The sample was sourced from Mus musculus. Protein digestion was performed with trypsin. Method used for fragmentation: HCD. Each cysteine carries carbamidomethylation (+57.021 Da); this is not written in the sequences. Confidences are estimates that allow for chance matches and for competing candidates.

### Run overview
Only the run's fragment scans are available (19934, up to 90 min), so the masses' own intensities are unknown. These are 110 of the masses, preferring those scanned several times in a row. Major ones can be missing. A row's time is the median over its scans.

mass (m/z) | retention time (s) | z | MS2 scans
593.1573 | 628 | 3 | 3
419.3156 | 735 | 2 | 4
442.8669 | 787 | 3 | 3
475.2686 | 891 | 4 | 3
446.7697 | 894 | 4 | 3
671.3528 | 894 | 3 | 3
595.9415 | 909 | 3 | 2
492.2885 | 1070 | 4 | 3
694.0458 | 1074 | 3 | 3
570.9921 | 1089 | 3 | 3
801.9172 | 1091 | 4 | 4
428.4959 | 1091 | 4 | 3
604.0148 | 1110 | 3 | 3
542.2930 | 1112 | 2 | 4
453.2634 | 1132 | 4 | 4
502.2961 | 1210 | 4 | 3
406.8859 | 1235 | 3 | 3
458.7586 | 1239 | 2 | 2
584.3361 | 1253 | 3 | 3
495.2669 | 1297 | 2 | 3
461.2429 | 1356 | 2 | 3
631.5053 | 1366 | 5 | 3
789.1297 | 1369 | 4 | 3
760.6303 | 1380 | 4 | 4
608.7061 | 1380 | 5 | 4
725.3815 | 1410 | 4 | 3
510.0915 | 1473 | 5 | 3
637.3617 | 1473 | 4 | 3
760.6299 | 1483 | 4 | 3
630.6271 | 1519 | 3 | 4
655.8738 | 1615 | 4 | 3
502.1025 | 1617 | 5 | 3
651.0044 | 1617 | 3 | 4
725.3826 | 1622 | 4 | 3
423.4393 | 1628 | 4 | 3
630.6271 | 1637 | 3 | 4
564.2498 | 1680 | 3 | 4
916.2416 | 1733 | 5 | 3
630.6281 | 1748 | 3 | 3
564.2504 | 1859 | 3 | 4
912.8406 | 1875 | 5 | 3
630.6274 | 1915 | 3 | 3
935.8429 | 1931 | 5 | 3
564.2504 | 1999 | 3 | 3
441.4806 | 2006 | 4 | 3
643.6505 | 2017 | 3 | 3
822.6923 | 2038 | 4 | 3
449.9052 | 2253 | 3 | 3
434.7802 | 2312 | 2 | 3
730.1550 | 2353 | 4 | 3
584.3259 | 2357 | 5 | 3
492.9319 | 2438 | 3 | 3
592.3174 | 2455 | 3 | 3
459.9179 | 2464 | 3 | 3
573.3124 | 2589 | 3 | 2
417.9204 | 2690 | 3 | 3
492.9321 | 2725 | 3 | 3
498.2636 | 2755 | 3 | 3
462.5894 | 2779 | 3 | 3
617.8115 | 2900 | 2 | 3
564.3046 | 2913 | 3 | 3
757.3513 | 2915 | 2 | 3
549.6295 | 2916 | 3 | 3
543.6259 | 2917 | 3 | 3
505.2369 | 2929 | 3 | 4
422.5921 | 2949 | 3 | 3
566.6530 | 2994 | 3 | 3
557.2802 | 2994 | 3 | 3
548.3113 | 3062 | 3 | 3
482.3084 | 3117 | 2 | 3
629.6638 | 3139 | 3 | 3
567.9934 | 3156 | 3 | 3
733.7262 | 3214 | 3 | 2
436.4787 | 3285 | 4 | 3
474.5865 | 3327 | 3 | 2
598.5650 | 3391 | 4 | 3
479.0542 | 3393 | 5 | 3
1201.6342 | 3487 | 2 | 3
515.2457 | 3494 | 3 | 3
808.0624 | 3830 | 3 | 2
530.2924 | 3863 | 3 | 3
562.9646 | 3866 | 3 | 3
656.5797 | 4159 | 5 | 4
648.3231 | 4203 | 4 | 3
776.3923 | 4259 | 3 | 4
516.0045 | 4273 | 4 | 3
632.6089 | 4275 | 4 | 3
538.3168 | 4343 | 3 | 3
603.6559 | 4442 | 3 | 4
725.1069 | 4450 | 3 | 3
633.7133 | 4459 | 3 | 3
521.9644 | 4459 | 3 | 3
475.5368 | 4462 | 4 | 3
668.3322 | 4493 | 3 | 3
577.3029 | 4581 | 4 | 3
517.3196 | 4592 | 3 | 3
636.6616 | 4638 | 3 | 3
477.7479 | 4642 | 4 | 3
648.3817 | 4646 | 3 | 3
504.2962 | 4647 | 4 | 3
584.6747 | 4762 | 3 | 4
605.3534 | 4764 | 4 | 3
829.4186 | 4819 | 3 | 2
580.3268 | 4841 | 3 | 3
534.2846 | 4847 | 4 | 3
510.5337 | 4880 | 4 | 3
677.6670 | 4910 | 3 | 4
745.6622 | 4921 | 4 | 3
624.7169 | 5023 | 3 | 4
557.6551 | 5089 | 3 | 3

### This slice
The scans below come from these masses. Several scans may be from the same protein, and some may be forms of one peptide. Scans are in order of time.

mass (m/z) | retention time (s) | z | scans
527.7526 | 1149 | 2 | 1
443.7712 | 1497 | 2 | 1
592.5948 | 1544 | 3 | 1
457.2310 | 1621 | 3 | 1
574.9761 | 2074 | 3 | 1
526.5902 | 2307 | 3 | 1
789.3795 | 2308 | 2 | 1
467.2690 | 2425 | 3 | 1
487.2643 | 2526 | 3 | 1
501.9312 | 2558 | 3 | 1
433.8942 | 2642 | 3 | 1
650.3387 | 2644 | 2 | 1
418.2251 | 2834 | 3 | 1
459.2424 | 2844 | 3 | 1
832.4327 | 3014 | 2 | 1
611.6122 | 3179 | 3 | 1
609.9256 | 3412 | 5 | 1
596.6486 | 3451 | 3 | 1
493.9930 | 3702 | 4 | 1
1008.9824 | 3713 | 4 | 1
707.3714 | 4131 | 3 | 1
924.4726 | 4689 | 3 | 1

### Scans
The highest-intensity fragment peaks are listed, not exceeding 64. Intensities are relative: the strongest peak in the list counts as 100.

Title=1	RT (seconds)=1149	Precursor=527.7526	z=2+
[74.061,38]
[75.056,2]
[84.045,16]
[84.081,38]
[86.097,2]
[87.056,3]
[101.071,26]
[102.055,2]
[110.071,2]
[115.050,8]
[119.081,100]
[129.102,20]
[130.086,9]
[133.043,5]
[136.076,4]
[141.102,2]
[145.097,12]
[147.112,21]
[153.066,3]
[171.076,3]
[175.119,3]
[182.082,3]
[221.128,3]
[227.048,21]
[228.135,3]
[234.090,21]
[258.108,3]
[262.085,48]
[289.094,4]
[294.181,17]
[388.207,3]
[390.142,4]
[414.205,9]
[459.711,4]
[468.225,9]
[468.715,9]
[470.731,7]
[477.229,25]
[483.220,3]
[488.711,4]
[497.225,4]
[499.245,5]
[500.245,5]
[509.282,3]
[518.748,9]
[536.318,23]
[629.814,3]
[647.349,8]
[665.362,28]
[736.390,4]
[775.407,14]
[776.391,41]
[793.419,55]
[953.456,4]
Best hit: TCQEK[+114.0429]FK 99%
Fragment matches: y1 147.112; y2 294.181; y3 536.318; y4 665.362; y5 793.419; y6 953.456; y6++ 477.229; b2 262.085; b3 390.142; y1-H2O 129.102; y1-NH3 130.086; y4-H2O 647.349; y5-H2O 775.407; y5-NH3 776.391; y5-H2O++ 388.207; y6-H2O++ 468.225; y6-NH3++ 468.715; a1 74.061; a2 234.090; prec-H2O++ 518.748; internal QE 258.108; internal CQ 289.094; internal QEK[+114.0429] 500.245; imm. E-H2O 84.045; imm. K-NH3 84.081; imm. Q 101.071; imm. E 102.055; imm. C(cam) 133.043

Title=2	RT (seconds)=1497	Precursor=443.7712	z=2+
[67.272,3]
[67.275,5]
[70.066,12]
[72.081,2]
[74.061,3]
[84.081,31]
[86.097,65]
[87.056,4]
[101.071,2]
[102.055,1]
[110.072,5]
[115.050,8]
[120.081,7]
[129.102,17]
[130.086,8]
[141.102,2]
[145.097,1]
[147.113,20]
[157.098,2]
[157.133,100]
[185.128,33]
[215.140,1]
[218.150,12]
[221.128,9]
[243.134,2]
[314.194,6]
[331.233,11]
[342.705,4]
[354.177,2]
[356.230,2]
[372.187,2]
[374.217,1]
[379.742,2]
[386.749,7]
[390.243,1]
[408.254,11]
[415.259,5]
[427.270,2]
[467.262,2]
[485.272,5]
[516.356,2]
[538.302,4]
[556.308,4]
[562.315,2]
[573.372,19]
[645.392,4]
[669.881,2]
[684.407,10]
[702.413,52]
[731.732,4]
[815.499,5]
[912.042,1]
Best hit: ALEK[+114.0429]LAK 95%
Fragment matches: y1 147.113; y2 218.150; y3 331.233; y4 573.372; y5 702.413; y6 815.499; y6++ 408.254; b2 185.128; b4 556.308; y1-H2O 129.102; y1-NH3 130.086; y5-H2O 684.407; y5-H2O++ 342.705; b4-H2O 538.302; a2 157.133; internal LE-CO 215.140; internal LE 243.134; internal EK[+114.0429]-H2O 354.177; internal K[+114.0429]L 356.230; internal EK[+114.0429] 372.187; internal LEK[+114.0429]-H2O 467.262; internal LEK[+114.0429] 485.272; imm. K-NH3 84.081; imm. L/I 86.097; imm. E 102.055

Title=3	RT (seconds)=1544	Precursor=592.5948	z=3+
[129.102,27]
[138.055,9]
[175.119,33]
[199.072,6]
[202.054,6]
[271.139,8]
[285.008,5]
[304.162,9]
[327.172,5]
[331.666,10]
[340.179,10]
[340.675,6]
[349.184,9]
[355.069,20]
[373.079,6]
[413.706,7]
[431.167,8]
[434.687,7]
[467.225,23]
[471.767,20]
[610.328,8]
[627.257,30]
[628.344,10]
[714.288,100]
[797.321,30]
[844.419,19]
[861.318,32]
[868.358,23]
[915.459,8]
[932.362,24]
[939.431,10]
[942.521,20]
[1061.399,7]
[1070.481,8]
Best hit: LK[+114.0429]GNTSEAM[+15.9949]SCYER 99%
Fragment matches: y1 175.119; y2 304.162; y3 467.225; y4 627.257; y5 714.288; y6 861.318; y6++ 431.167; y7 932.362; y8 1061.399; b5 628.344; b7 844.419; b8 915.459; y6-CH4SO 797.321; y7-CH4SO 868.358; b5-H2O 610.328; b6-H2O++ 349.184; b7-H2O++ 413.706

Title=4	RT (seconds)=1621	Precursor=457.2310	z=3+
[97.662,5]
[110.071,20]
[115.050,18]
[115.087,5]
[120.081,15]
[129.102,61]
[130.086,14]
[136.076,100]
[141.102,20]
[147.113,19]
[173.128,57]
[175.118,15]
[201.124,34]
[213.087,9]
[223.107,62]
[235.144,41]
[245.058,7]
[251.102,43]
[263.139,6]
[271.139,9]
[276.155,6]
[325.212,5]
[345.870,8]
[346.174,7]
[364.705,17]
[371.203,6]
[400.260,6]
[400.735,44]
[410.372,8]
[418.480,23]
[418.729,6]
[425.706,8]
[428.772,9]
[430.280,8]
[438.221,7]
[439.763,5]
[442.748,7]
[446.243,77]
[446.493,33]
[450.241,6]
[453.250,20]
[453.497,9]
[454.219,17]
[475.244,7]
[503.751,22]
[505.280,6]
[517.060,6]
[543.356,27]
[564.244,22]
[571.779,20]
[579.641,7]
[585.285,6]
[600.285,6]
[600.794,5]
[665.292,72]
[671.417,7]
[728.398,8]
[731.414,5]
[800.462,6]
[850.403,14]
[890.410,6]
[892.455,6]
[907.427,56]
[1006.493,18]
Best hit: LSYVK[+114.0429]TCQEK 99%
Fragment matches: y1 147.113; y2 276.155; y4 564.244; y5 665.292; y6 907.427; y6++ 454.219; y7 1006.493; y7++ 503.751; y8++ 585.285; b2 201.124; y1-H2O 129.102; y1-NH3 130.086; y6-NH3 890.410; b3-H2O 346.174; a2 173.128; internal YVK[+114.0429] 505.280; imm. Y 136.076

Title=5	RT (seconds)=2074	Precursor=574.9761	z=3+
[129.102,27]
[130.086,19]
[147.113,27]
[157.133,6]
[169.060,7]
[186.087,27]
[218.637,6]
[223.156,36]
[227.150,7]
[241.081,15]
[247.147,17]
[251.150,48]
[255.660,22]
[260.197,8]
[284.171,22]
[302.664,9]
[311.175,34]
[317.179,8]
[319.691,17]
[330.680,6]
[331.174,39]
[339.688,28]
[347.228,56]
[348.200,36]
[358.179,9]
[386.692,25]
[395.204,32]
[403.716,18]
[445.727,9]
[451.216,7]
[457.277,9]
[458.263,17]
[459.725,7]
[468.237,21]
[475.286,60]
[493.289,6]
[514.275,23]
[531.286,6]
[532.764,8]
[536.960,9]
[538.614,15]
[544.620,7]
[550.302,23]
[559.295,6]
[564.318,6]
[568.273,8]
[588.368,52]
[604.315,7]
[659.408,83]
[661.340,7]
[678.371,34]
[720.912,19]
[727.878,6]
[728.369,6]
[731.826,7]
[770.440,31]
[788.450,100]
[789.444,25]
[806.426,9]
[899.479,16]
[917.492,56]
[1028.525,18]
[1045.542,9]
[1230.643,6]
Best hit: HLK[+114.0429]GQQEEALQSLK 99%
Fragment matches: y1 147.113; y2 260.197; y3 347.228; y4 475.286; y5 588.368; y6 659.408; y7 788.450; y8 917.492; y9 1045.542; y11 1230.643; b2 251.150; b3 493.289; b3++ 247.147; b4 550.302; b5 678.371; b5++ 339.688; b6 806.426; b6++ 403.716; b7++ 468.237; b8++ 532.764; b9++ 568.273; y1-H2O 129.102; y1-NH3 130.086; y4-H2O 457.277; y4-NH3 458.263; y7-H2O 770.440; y8-H2O 899.479; y9-NH3 1028.525; y9-H2O++ 514.275; y12-H2O++ 727.878; y12-NH3++ 728.369; b5-NH3 661.340; b5-H2O++ 330.680; b5-NH3++ 331.174; b6-NH3++ 395.204; b7-NH3++ 459.725; a2 223.156; internal GQ 186.087

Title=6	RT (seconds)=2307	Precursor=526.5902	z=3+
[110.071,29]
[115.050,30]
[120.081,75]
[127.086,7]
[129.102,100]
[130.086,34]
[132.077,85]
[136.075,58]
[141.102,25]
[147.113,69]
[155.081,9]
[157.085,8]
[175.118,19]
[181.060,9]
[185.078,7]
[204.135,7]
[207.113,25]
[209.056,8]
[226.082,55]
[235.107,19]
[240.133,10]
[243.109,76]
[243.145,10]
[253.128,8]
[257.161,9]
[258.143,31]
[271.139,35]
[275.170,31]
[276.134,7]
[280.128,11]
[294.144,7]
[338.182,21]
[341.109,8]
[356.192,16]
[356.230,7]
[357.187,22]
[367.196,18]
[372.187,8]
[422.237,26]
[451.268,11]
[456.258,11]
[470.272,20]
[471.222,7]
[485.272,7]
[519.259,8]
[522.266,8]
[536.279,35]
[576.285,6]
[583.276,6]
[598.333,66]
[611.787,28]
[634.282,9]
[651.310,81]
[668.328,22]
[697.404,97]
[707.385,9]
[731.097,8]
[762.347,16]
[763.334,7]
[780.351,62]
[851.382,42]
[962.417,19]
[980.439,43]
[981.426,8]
Best hit: NQLK[+114.0429]EAEDNFQK 99%
Fragment matches: y1 147.113; y2 275.170; y3 422.237; y4 536.279; y5 651.310; y6 780.351; y7 851.382; y8 980.439; y9++ 611.787; y10++ 668.328; b2 243.109; b3 356.192; b4 598.333; y1-H2O 129.102; y1-NH3 130.086; y2-H2O 257.161; y2-NH3 258.143; y4-NH3 519.259; y5-NH3 634.282; y6-H2O 762.347; y8-H2O 962.417; b2-NH3 226.082; b3-H2O 338.182; internal FQ 276.134; internal LK[+114.0429] 356.230; internal K[+114.0429]E 372.187; internal LK[+114.0429]E 485.272; imm. F 120.081

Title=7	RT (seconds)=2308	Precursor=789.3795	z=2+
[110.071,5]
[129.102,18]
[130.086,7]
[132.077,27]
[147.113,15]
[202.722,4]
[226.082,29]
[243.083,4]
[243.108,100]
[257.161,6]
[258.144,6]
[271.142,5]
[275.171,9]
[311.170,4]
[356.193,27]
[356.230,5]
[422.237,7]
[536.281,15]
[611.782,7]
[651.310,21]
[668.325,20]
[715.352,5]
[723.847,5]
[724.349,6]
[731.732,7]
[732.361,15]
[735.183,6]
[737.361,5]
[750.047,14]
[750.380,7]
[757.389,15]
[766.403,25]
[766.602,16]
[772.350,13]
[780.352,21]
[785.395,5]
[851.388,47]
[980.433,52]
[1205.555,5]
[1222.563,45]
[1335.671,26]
The same neutral mass as scan 6, at another charge and at about the same time. Recurring here: that scan's y3, y4, y5, y6, y7, y8, y9++ and y10++.
Best hit: NQLK[+114.0429]EAEDNFQK 99%
Fragment matches: y1 147.113; y2 275.171; y3 422.237; y4 536.281; y5 651.310; y6 780.352; y7 851.388; y8 980.433; y9 1222.563; y9++ 611.782; y10 1335.671; y10++ 668.325; y11++ 732.361; b2 243.108; b3 356.193; y1-H2O 129.102; y1-NH3 130.086; y2-H2O 257.161; y2-NH3 258.144; y9-NH3 1205.555; y11-NH3++ 723.847; b2-NH3 226.082; internal LK[+114.0429] 356.230; y11-NH3++ M+1 724.349

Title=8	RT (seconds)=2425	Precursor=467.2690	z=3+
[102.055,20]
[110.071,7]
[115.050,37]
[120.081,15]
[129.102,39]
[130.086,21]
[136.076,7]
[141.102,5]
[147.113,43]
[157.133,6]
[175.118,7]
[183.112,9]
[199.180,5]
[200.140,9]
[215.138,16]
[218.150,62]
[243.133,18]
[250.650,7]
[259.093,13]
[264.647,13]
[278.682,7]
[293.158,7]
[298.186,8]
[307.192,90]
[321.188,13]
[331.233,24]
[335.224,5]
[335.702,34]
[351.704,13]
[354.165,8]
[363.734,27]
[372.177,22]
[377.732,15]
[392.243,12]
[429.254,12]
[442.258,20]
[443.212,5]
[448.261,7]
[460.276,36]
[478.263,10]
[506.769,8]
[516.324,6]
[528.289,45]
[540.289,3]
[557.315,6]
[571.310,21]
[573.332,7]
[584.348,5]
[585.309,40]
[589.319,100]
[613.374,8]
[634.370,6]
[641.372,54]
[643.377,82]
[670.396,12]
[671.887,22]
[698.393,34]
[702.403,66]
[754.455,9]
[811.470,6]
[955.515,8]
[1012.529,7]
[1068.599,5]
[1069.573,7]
Best hit: K[+114.0429]RGEILEEIAK 99%
Fragment matches: y1 147.113; y2 218.150; y3 331.233; y4 460.276; y5 589.319; y6 702.403; y6++ 351.704; b4 585.309; b4++ 293.158; b5 698.393; b6 811.470; y1-H2O 129.102; y1-NH3 130.086; y2-H2O 200.140; y5-H2O 571.310; a4 557.315; a5 670.396; internal LEE-H2O 354.165; internal LEE 372.177; internal EEIA 443.212; imm. E 102.055

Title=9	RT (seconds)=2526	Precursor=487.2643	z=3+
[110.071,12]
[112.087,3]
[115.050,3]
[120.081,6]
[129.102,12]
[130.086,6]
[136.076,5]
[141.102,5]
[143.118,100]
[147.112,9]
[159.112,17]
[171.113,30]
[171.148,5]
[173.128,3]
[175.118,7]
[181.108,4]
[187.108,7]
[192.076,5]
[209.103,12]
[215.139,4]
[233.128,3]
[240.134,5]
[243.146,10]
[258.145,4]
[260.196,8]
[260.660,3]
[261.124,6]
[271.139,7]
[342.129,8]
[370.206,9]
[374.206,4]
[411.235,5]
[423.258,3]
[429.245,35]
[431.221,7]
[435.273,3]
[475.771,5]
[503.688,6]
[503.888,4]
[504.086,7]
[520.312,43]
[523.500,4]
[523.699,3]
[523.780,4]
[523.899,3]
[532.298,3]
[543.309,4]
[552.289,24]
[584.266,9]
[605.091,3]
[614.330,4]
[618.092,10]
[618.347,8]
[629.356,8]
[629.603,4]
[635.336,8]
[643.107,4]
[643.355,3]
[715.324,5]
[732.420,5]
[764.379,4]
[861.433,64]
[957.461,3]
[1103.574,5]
Best hit: AVSVK[+114.0429]PEDPYLK 99%
Fragment matches: y1 147.112; y2 260.196; y3 423.258; y4 520.312; y4++ 260.660; y5 635.336; y6 764.379; y7 861.433; y7++ 431.221; y8 1103.574; y8++ 552.289; b2 171.113; b3 258.145; y1-H2O 129.102; y1-NH3 130.086; b3-H2O 240.134; a2 143.118; internal VS-CO 159.112; internal VS 187.108; internal PY-CO 233.128; internal PY 261.124; internal PED 342.129; internal PYL 374.206; internal SVK[+114.0429]-H2O 411.235; internal SVK[+114.0429] 429.245; internal K[+114.0429]PED 584.266; internal PEDPYL 715.324; imm. Y 136.076

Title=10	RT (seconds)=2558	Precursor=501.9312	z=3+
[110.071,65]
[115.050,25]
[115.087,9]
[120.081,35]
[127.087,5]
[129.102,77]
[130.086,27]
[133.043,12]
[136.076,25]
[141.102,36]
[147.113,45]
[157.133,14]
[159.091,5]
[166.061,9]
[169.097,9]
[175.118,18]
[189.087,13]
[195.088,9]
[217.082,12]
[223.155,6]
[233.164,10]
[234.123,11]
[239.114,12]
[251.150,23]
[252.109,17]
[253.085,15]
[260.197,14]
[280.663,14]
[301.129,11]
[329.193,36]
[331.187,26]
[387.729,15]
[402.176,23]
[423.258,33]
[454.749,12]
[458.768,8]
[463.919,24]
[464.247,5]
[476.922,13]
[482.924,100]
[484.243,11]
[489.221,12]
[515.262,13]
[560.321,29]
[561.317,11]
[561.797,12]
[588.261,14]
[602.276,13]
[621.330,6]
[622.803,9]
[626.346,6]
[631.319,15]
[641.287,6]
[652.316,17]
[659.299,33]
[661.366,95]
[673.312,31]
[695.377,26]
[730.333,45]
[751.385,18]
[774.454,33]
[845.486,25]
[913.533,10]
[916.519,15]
Best hit: K[+114.0429]SEEAAITHYLK 99%
Fragment matches: y1 147.113; y2 260.197; y3 423.258; y4 560.321; y4++ 280.663; y5 661.366; y5++ 331.187; y6 774.454; y6++ 387.729; y7 845.486; y8 916.519; y8++ 458.768; y11++ 631.319; b4 588.261; b5 659.299; b6 730.333; b10++ 622.803; y1-H2O 129.102; y1-NH3 130.086; b5-H2O 641.287; internal SE-CO 189.087; internal SE 217.082; internal TH 239.114; internal HY 301.129; internal THY 402.176; internal ITHY 515.262; imm. H 110.071; imm. Y 136.076

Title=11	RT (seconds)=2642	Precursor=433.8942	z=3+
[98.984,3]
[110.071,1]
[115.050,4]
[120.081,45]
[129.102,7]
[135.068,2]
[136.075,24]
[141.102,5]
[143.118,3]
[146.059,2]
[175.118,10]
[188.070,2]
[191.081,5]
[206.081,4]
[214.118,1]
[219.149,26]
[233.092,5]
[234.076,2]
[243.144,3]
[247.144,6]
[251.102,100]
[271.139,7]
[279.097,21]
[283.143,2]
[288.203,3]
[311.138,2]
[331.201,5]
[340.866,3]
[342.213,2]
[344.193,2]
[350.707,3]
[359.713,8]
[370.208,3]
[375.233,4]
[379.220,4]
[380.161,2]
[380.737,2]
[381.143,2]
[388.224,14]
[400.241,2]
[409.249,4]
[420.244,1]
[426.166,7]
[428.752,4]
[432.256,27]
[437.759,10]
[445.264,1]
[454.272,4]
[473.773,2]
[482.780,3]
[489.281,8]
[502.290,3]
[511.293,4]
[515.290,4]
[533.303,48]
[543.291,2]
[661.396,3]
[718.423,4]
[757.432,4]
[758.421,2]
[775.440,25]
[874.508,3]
Best hit: DYFVK[+114.0429]TGSIR 99%
Fragment matches: y1 175.118; y2 288.203; y3 375.233; y4 432.256; y5 533.303; y6 775.440; y6++ 388.224; y7 874.508; y7++ 437.759; y8++ 511.293; b2 279.097; b3 426.166; y5-H2O 515.290; y6-H2O 757.432; y6-NH3 758.421; y6-H2O++ 379.220; y7-H2O++ 428.752; y8-H2O++ 502.290; a2 251.102; internal FV-CO 219.149; internal FV 247.144; internal YF-CO 283.143; internal YF 311.138; internal VK[+114.0429] 342.213; internal K[+114.0429]T 344.193; internal FVK[+114.0429] 489.281; imm. F 120.081; imm. Y 136.075

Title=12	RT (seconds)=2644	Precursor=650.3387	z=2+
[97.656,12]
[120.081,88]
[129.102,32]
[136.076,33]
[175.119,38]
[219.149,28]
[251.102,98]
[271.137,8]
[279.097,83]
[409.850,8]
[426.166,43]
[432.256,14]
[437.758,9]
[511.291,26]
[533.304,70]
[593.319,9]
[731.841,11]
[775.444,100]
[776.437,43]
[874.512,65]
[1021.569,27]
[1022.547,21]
Same neutral mass as scan 11, at another charge and at about the same time. The peaks in common include scan 11's b3, y1, y4, y5, y6, y7, y7++ and y8++.
Best hit: DYFVK[+114.0429]TGSIR 99%
Fragment matches: y1 175.119; y4 432.256; y5 533.304; y6 775.444; y7 874.512; y7++ 437.758; y8 1021.569; y8++ 511.291; b2 279.097; b3 426.166; a2 251.102; imm. F 120.081; imm. Y 136.076

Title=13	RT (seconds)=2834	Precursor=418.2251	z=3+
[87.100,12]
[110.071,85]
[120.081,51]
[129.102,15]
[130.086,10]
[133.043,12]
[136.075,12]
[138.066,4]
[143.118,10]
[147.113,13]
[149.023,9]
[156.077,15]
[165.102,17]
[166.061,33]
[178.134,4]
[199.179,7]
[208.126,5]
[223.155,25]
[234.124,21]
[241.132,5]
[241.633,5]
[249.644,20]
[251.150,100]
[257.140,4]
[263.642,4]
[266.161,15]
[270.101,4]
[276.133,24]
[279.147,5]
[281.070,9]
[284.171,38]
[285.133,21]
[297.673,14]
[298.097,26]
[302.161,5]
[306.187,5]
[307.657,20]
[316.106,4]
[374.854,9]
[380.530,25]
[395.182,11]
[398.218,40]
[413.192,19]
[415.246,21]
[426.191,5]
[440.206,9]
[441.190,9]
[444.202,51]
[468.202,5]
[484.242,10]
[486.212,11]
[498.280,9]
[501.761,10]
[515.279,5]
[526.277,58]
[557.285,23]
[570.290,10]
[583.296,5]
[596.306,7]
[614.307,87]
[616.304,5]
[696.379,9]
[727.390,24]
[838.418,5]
Best hit: LHFQIGLCHK 99%
Fragment matches: y1 147.113; y2 284.171; y3 444.202; y4 557.285; y4++ 279.147; y5 614.307; y5++ 307.657; y6 727.390; y8++ 501.761; y9++ 570.290; y9+++ 380.530; b2 251.150; b3 398.218; b4 526.277; b4++ 263.642; b6 696.379; y1-H2O 129.102; y1-NH3 130.086; y2-H2O 266.161; y3-H2O 426.191; y7-NH3 838.418; a2 223.155; a4 498.280; internal HF-CO 257.140; internal CH-CO 270.101; internal FQ 276.133; internal HF 285.133; internal CH 298.097; internal HFQ 413.192; internal GLCH 468.202; imm. H 110.071; imm. F 120.081; imm. C(cam) 133.043

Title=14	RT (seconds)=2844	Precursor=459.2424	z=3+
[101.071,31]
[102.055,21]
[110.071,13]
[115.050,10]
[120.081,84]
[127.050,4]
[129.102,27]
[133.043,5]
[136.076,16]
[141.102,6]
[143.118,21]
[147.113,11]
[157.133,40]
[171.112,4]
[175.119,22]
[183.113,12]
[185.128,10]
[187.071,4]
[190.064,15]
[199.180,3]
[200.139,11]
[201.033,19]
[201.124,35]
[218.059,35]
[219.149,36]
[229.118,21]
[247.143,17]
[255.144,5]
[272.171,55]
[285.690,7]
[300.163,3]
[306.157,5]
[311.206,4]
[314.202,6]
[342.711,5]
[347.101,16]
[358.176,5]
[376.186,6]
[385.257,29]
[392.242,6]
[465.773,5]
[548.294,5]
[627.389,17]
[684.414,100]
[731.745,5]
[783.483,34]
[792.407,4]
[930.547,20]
Best hit: GCEVFVGK[+114.0429]IPR 99%
Fragment matches: y1 175.119; y2 272.171; y3 385.257; y4 627.389; y4++ 314.202; y5 684.414; y5++ 342.711; y6 783.483; y6++ 392.242; y7 930.547; b2 218.059; b3 347.101; y2-NH3 255.144; a2 190.064; internal EV-CO 201.124; internal VF-CO 219.149; internal EV 229.118; internal VF 247.143; internal GK[+114.0429] 300.163; internal EVF-H2O 358.176; internal EVF 376.186; imm. E 102.055; imm. F 120.081; imm. C(cam) 133.043

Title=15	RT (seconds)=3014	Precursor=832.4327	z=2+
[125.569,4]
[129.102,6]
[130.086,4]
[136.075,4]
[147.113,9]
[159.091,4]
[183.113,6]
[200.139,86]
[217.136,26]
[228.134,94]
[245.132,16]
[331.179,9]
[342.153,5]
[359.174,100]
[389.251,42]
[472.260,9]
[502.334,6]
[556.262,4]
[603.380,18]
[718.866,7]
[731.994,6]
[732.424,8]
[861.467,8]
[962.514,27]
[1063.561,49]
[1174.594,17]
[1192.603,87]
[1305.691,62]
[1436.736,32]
Best hit: NLMIETTEETIK[+114.0429]K 99%
Fragment matches: y1 147.113; y2 389.251; y3 502.334; y4 603.380; y5 732.424; y6 861.467; y7 962.514; y8 1063.561; y9 1192.603; y10 1305.691; y11 1436.736; y11++ 718.866; b2 228.134; b3 359.174; b4 472.260; y1-H2O 129.102; y1-NH3 130.086; y9-H2O 1174.594; a2 200.139; a3 331.179; internal LM-CO 217.136; internal LM 245.132

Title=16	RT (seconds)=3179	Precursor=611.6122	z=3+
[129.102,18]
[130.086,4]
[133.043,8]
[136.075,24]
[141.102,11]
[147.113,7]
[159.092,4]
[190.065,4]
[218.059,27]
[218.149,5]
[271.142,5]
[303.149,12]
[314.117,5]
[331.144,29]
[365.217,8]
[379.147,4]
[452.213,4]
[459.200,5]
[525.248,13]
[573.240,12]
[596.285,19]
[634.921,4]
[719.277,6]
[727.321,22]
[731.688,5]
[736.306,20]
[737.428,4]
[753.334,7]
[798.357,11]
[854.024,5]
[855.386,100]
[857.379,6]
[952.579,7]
Best hit: CGIQNYK[+114.0429]GAMACFAK 99%
Fragment matches: y1 147.113; y2 218.149; y3 365.217; y4 525.248; y5 596.285; y6 727.321; y7 798.357; y8 855.386; b2 218.059; b3 331.144; b4 459.200; b5 573.240; b6 736.306; y1-H2O 129.102; y1-NH3 130.086; b6-NH3 719.277; a1 133.043; a2 190.065; a3 303.149; imm. Y 136.075

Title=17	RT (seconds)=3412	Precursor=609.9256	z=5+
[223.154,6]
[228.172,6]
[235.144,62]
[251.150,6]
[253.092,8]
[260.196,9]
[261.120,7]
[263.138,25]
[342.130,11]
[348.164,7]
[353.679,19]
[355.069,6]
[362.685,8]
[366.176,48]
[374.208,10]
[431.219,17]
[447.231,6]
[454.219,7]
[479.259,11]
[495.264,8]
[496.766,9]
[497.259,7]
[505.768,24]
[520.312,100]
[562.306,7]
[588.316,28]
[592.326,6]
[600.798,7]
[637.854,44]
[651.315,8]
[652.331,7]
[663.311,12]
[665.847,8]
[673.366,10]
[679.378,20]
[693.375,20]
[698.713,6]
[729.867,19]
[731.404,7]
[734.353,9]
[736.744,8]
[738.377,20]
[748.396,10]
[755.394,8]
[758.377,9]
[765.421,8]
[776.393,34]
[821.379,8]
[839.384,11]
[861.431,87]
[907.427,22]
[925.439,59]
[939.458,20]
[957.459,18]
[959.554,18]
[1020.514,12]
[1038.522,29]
Against scan 9, the neutral mass is about 1585.82 Da heavier. The peaks in common include that scan's y2, y4, y7 and y7++.
Best hit: LDHIDGTSLQHLQK[+114.0429]AVSVKPEDPYLK 98%
Fragment matches: y2 260.196; y4 520.312; y7 861.431; y7++ 431.219; y8++ 495.264; y10++ 588.316; y11++ 637.854; y12++ 673.366; y17+++ 698.713; y19+++ 765.421; b3 366.176; b4 479.259; b8 839.384; b13++ 729.867; b3-H2O 348.164; b8-H2O 821.379; b18-NH3++ 1020.514; internal HI-CO 223.154; internal VK 228.172; internal HI 251.150; internal DH 253.092; internal PY 261.120; internal PED 342.130; internal PYL 374.208

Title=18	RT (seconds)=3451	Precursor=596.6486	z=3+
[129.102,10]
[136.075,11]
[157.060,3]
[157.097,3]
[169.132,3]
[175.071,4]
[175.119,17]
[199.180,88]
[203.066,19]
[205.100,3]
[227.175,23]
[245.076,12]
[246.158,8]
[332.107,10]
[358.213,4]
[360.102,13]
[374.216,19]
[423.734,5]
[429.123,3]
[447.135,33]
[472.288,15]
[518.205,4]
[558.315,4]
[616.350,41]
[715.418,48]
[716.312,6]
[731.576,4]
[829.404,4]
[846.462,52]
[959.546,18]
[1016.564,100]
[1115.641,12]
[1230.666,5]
Best hit: LLSDEDVGLMVK[+114.0429]QAR 99%
Fragment matches: y1 175.119; y2 246.158; y3 374.216; y4 616.350; y5 715.418; y5++ 358.213; y6 846.462; y6++ 423.734; y7 959.546; y8 1016.564; y9 1115.641; y9++ 558.315; y10 1230.666; b2 227.175; b8 829.404; a2 199.180; internal VG-CO 129.102; internal VG 157.097; internal SD-CO 175.071; internal SD 203.066; internal DE 245.076; internal SDE 332.107; internal DED 360.102; internal SDED 447.135

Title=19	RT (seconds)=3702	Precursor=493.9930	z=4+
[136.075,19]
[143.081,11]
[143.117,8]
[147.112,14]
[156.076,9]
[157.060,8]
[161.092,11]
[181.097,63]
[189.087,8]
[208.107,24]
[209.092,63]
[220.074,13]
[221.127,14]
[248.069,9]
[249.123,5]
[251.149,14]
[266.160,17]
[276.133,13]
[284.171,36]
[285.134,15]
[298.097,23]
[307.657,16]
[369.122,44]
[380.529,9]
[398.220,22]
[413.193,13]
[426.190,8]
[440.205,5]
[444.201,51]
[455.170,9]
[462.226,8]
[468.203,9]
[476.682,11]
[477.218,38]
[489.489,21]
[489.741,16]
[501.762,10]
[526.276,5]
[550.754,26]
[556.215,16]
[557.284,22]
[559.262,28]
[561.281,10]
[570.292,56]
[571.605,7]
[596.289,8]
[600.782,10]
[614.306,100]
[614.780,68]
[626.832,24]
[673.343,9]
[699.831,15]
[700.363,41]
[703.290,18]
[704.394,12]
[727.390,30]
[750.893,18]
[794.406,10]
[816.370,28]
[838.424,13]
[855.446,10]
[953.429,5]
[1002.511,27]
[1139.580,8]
Against scan 13, the neutral mass is about 720.29 Da heavier. Recurring here: that scan's y3, y4, y5, y5++, y6, y8++, y9++ and y9+++.
Best hit: QPCSTFLHFQIGLCHK 99%
Fragment matches: y1 147.112; y2 284.171; y3 444.201; y4 557.284; y5 614.306; y5++ 307.657; y6 727.390; y7 855.446; y8 1002.511; y8++ 501.762; y9 1139.580; y9++ 570.292; y9+++ 380.529; y10++ 626.832; y11++ 700.363; y12++ 750.893; y13++ 794.406; y2-H2O 266.160; y3-H2O 426.190; y7-NH3 838.424; b2-H2O 208.107; b2-NH3 209.092; b3-NH3 369.122; b4-H2O 455.170; b5-H2O 556.215; b6-H2O 703.290; b7-H2O 816.370; b8-H2O 953.429; b8-H2O++ 477.218; b9-H2O++ 550.754; b10-H2O++ 614.780; b12-H2O++ 699.831; prec-H2O++++ 489.489; prec-NH3++++ 489.741; internal ST-CO 161.092; internal ST 189.087; internal CS-CO 220.074; internal TF-CO 221.127; internal CS 248.069; internal TF 249.123; internal LH 251.149; internal FQ 276.133; internal HF 285.134; internal CH 298.097; internal FLH 398.220; internal HFQ 413.193; internal GLCH 468.203; internal LHFQ 526.276

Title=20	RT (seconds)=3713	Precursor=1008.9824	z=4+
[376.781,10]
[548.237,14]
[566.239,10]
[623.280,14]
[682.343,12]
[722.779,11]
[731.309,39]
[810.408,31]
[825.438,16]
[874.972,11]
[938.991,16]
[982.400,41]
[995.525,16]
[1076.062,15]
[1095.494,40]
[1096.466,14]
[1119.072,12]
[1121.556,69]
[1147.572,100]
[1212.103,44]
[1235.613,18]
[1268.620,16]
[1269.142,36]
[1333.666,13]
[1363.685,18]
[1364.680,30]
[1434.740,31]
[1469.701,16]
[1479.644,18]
Best hit: EDAVHAMNNLNGTELEGSCLEVTLAK[+114.0429]PVDKEQYSR isolated at M+1 75% / EDAVHAMNNLN[+0.9840]GTELEGSCLEVTLAK[+114.0429]PVDKEQYSR 15%
Fragment matches (best match): y6 810.408; y9 1121.556; y10 1363.685; y10++ 682.343; y11 1434.740; y15++ 938.991; y16++ 995.525; y18++ 1119.072; y19++ 1147.572; y20++ 1212.103; y21++ 1268.620; b6 623.280; b9 982.400; b10 1095.494; b10++ 548.237; b14-NH3 1479.644; y10 M+1 1364.680

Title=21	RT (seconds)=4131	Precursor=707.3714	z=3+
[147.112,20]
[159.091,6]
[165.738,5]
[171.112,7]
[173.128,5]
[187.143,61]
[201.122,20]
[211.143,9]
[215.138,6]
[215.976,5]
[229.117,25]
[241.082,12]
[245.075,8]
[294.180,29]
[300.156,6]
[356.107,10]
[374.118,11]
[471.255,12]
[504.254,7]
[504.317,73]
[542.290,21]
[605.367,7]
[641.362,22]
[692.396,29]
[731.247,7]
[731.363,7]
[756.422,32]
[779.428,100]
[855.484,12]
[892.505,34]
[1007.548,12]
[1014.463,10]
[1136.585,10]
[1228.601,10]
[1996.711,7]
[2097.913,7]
Best hit: TIK[+114.0429]DIAVEEDLSSTPLFK 90%
Fragment matches: y1 147.112; y2 294.180; y4 504.317; y5 605.367; y6 692.396; y7 779.428; y8 892.505; y10 1136.585; b2 215.138; b6 756.422; b7 855.484; b10 1228.601; a2 187.143; internal AV 171.112; internal LS-CO 173.128; internal LS 201.122; internal PL 211.143; internal DI 229.117; internal ED 245.075; internal DIA 300.156; internal EED-H2O 356.107; internal EED 374.118; internal IK[+114.0429]D 471.255; internal K[+114.0429]DIA 542.290

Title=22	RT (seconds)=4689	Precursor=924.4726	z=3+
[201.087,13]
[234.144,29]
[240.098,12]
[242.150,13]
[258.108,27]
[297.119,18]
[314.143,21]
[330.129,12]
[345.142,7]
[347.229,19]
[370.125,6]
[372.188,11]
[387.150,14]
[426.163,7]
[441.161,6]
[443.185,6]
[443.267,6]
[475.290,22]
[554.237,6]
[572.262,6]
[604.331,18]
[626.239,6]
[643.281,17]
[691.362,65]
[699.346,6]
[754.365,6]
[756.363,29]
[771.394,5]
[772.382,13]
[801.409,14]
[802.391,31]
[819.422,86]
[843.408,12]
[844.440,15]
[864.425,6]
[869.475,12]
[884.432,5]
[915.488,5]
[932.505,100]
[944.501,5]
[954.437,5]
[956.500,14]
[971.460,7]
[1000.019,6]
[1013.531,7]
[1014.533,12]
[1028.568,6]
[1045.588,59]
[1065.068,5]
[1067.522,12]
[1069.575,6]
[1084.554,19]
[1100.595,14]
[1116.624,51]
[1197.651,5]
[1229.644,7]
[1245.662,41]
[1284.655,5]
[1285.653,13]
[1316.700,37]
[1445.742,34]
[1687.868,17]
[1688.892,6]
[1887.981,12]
Best hit: GQQEEALQSLK[+114.0429]EAEALIQSEQLSK 99%
Fragment matches: y2 234.144; y3 347.229; y4 475.290; y5 604.331; y6 691.362; y7 819.422; y8 932.505; y9 1045.588; y10 1116.624; y11 1245.662; y12 1316.700; y13 1445.742; y14 1687.868; y14++ 844.440; y16 1887.981; y16++ 944.501; y18++ 1065.068; y19++ 1100.595; y21++ 1229.644; b3 314.143; b4 443.185; b6 643.281; b7 756.363; b9 971.460; b19++ 1084.554; y7-H2O 801.409; y7-NH3 802.391; y8-NH3 915.488; y9-NH3 1028.568; y17-NH3++ 1000.019; y22-H2O++ 1284.655; b3-NH3 297.119; b4-NH3 426.163; b6-NH3 626.239; internal EA 201.087; internal QE-H2O 240.098; internal LQ 242.150; internal QE 258.108; internal EEA 330.129; internal QSE 345.142; internal K[+114.0429]E 372.188; internal QEE 387.150

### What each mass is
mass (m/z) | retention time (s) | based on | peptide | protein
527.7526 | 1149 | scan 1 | TCQEK[+114.0429]FK | Ociad1
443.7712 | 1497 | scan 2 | ALEK[+114.0429]LAK | Ifit1bl1
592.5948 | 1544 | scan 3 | LK[+114.0429]GNTSEAM[+15.9949]SCYER | Ifit1bl1
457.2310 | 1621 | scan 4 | LSYVK[+114.0429]TCQEK | Ociad1
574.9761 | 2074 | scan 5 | HLK[+114.0429]GQQEEALQSLK | Ifit1bl1
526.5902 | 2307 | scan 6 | NQLK[+114.0429]EAEDNFQK | Ifit1bl1
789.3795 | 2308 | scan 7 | NQLK[+114.0429]EAEDNFQK | Ifit1bl1
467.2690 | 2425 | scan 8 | K[+114.0429]RGEILEEIAK | Rbm47
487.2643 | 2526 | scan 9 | AVSVK[+114.0429]PEDPYLK | Ifit1bl1
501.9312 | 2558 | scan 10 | K[+114.0429]SEEAAITHYLK | Ifit1bl1
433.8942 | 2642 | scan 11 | DYFVK[+114.0429]TGSIR | Rbm47
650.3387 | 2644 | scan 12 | DYFVK[+114.0429]TGSIR | Rbm47
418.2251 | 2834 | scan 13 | LHFQIGLCHK | Ifit1bl1
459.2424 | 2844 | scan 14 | GCEVFVGK[+114.0429]IPR | Rbm47 (or a close relative)
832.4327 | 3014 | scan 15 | NLMIETTEETIK[+114.0429]K | Rbm47
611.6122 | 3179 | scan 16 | CGIQNYK[+114.0429]GAMACFAK | Ifit1bl1
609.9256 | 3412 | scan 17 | LDHIDGTSLQHLQK[+114.0429]AVSVKPEDPYLK | Ifit1bl1
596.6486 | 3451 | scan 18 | LLSDEDVGLMVK[+114.0429]QAR | Ncf4
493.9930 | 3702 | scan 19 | QPCSTFLHFQIGLCHK | Ifit1bl1
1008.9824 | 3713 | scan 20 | EDAVHAMNNLNGTELEGSCLEVTLAK[+114.0429]PVDKEQYSR isolated at M+1 (uncertain) | Rbm47
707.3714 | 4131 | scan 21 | TIK[+114.0429]DIAVEEDLSSTPLFK | Ncf4
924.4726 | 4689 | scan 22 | GQQEEALQSLK[+114.0429]EAEALIQSEQLSK | Ifit1bl1

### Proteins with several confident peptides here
- Scans 1 and 4: 2 peptides of OCIA domain-containing protein 1 (Ociad1, Q9CRD0). These scans cover residues 92-103 of its 247 residues.
- Scans 2, 3, 5, 6, 7, 9, 10, 13, 16, 17, 19 and 22: 11 peptides of Interferon induced protein with tetratricpeptide repeats 1B like 1 (Ifit1bl1, E9PXF7). These scans cover residues 71-97, 157-171, 193-218, 279-294, 352-363, 391-402, 419-425 and 445-458 of its 470 residues.
- Scans 8, 11, 12, 14, 15 and 20: 5 peptides of RNA-binding protein 47 (Rbm47, Q91WT8). These scans cover residues 70-80, 163-173, 252-264, 292-326 and 372-381 of its 590 residues. 1 of the peptides could also come from a close relative.
- Scans 18 and 21: 2 peptides of Neutrophil cytosol factor 4 (Ncf4, P97369). These scans cover residues 251-268 and 297-311 of its 339 residues.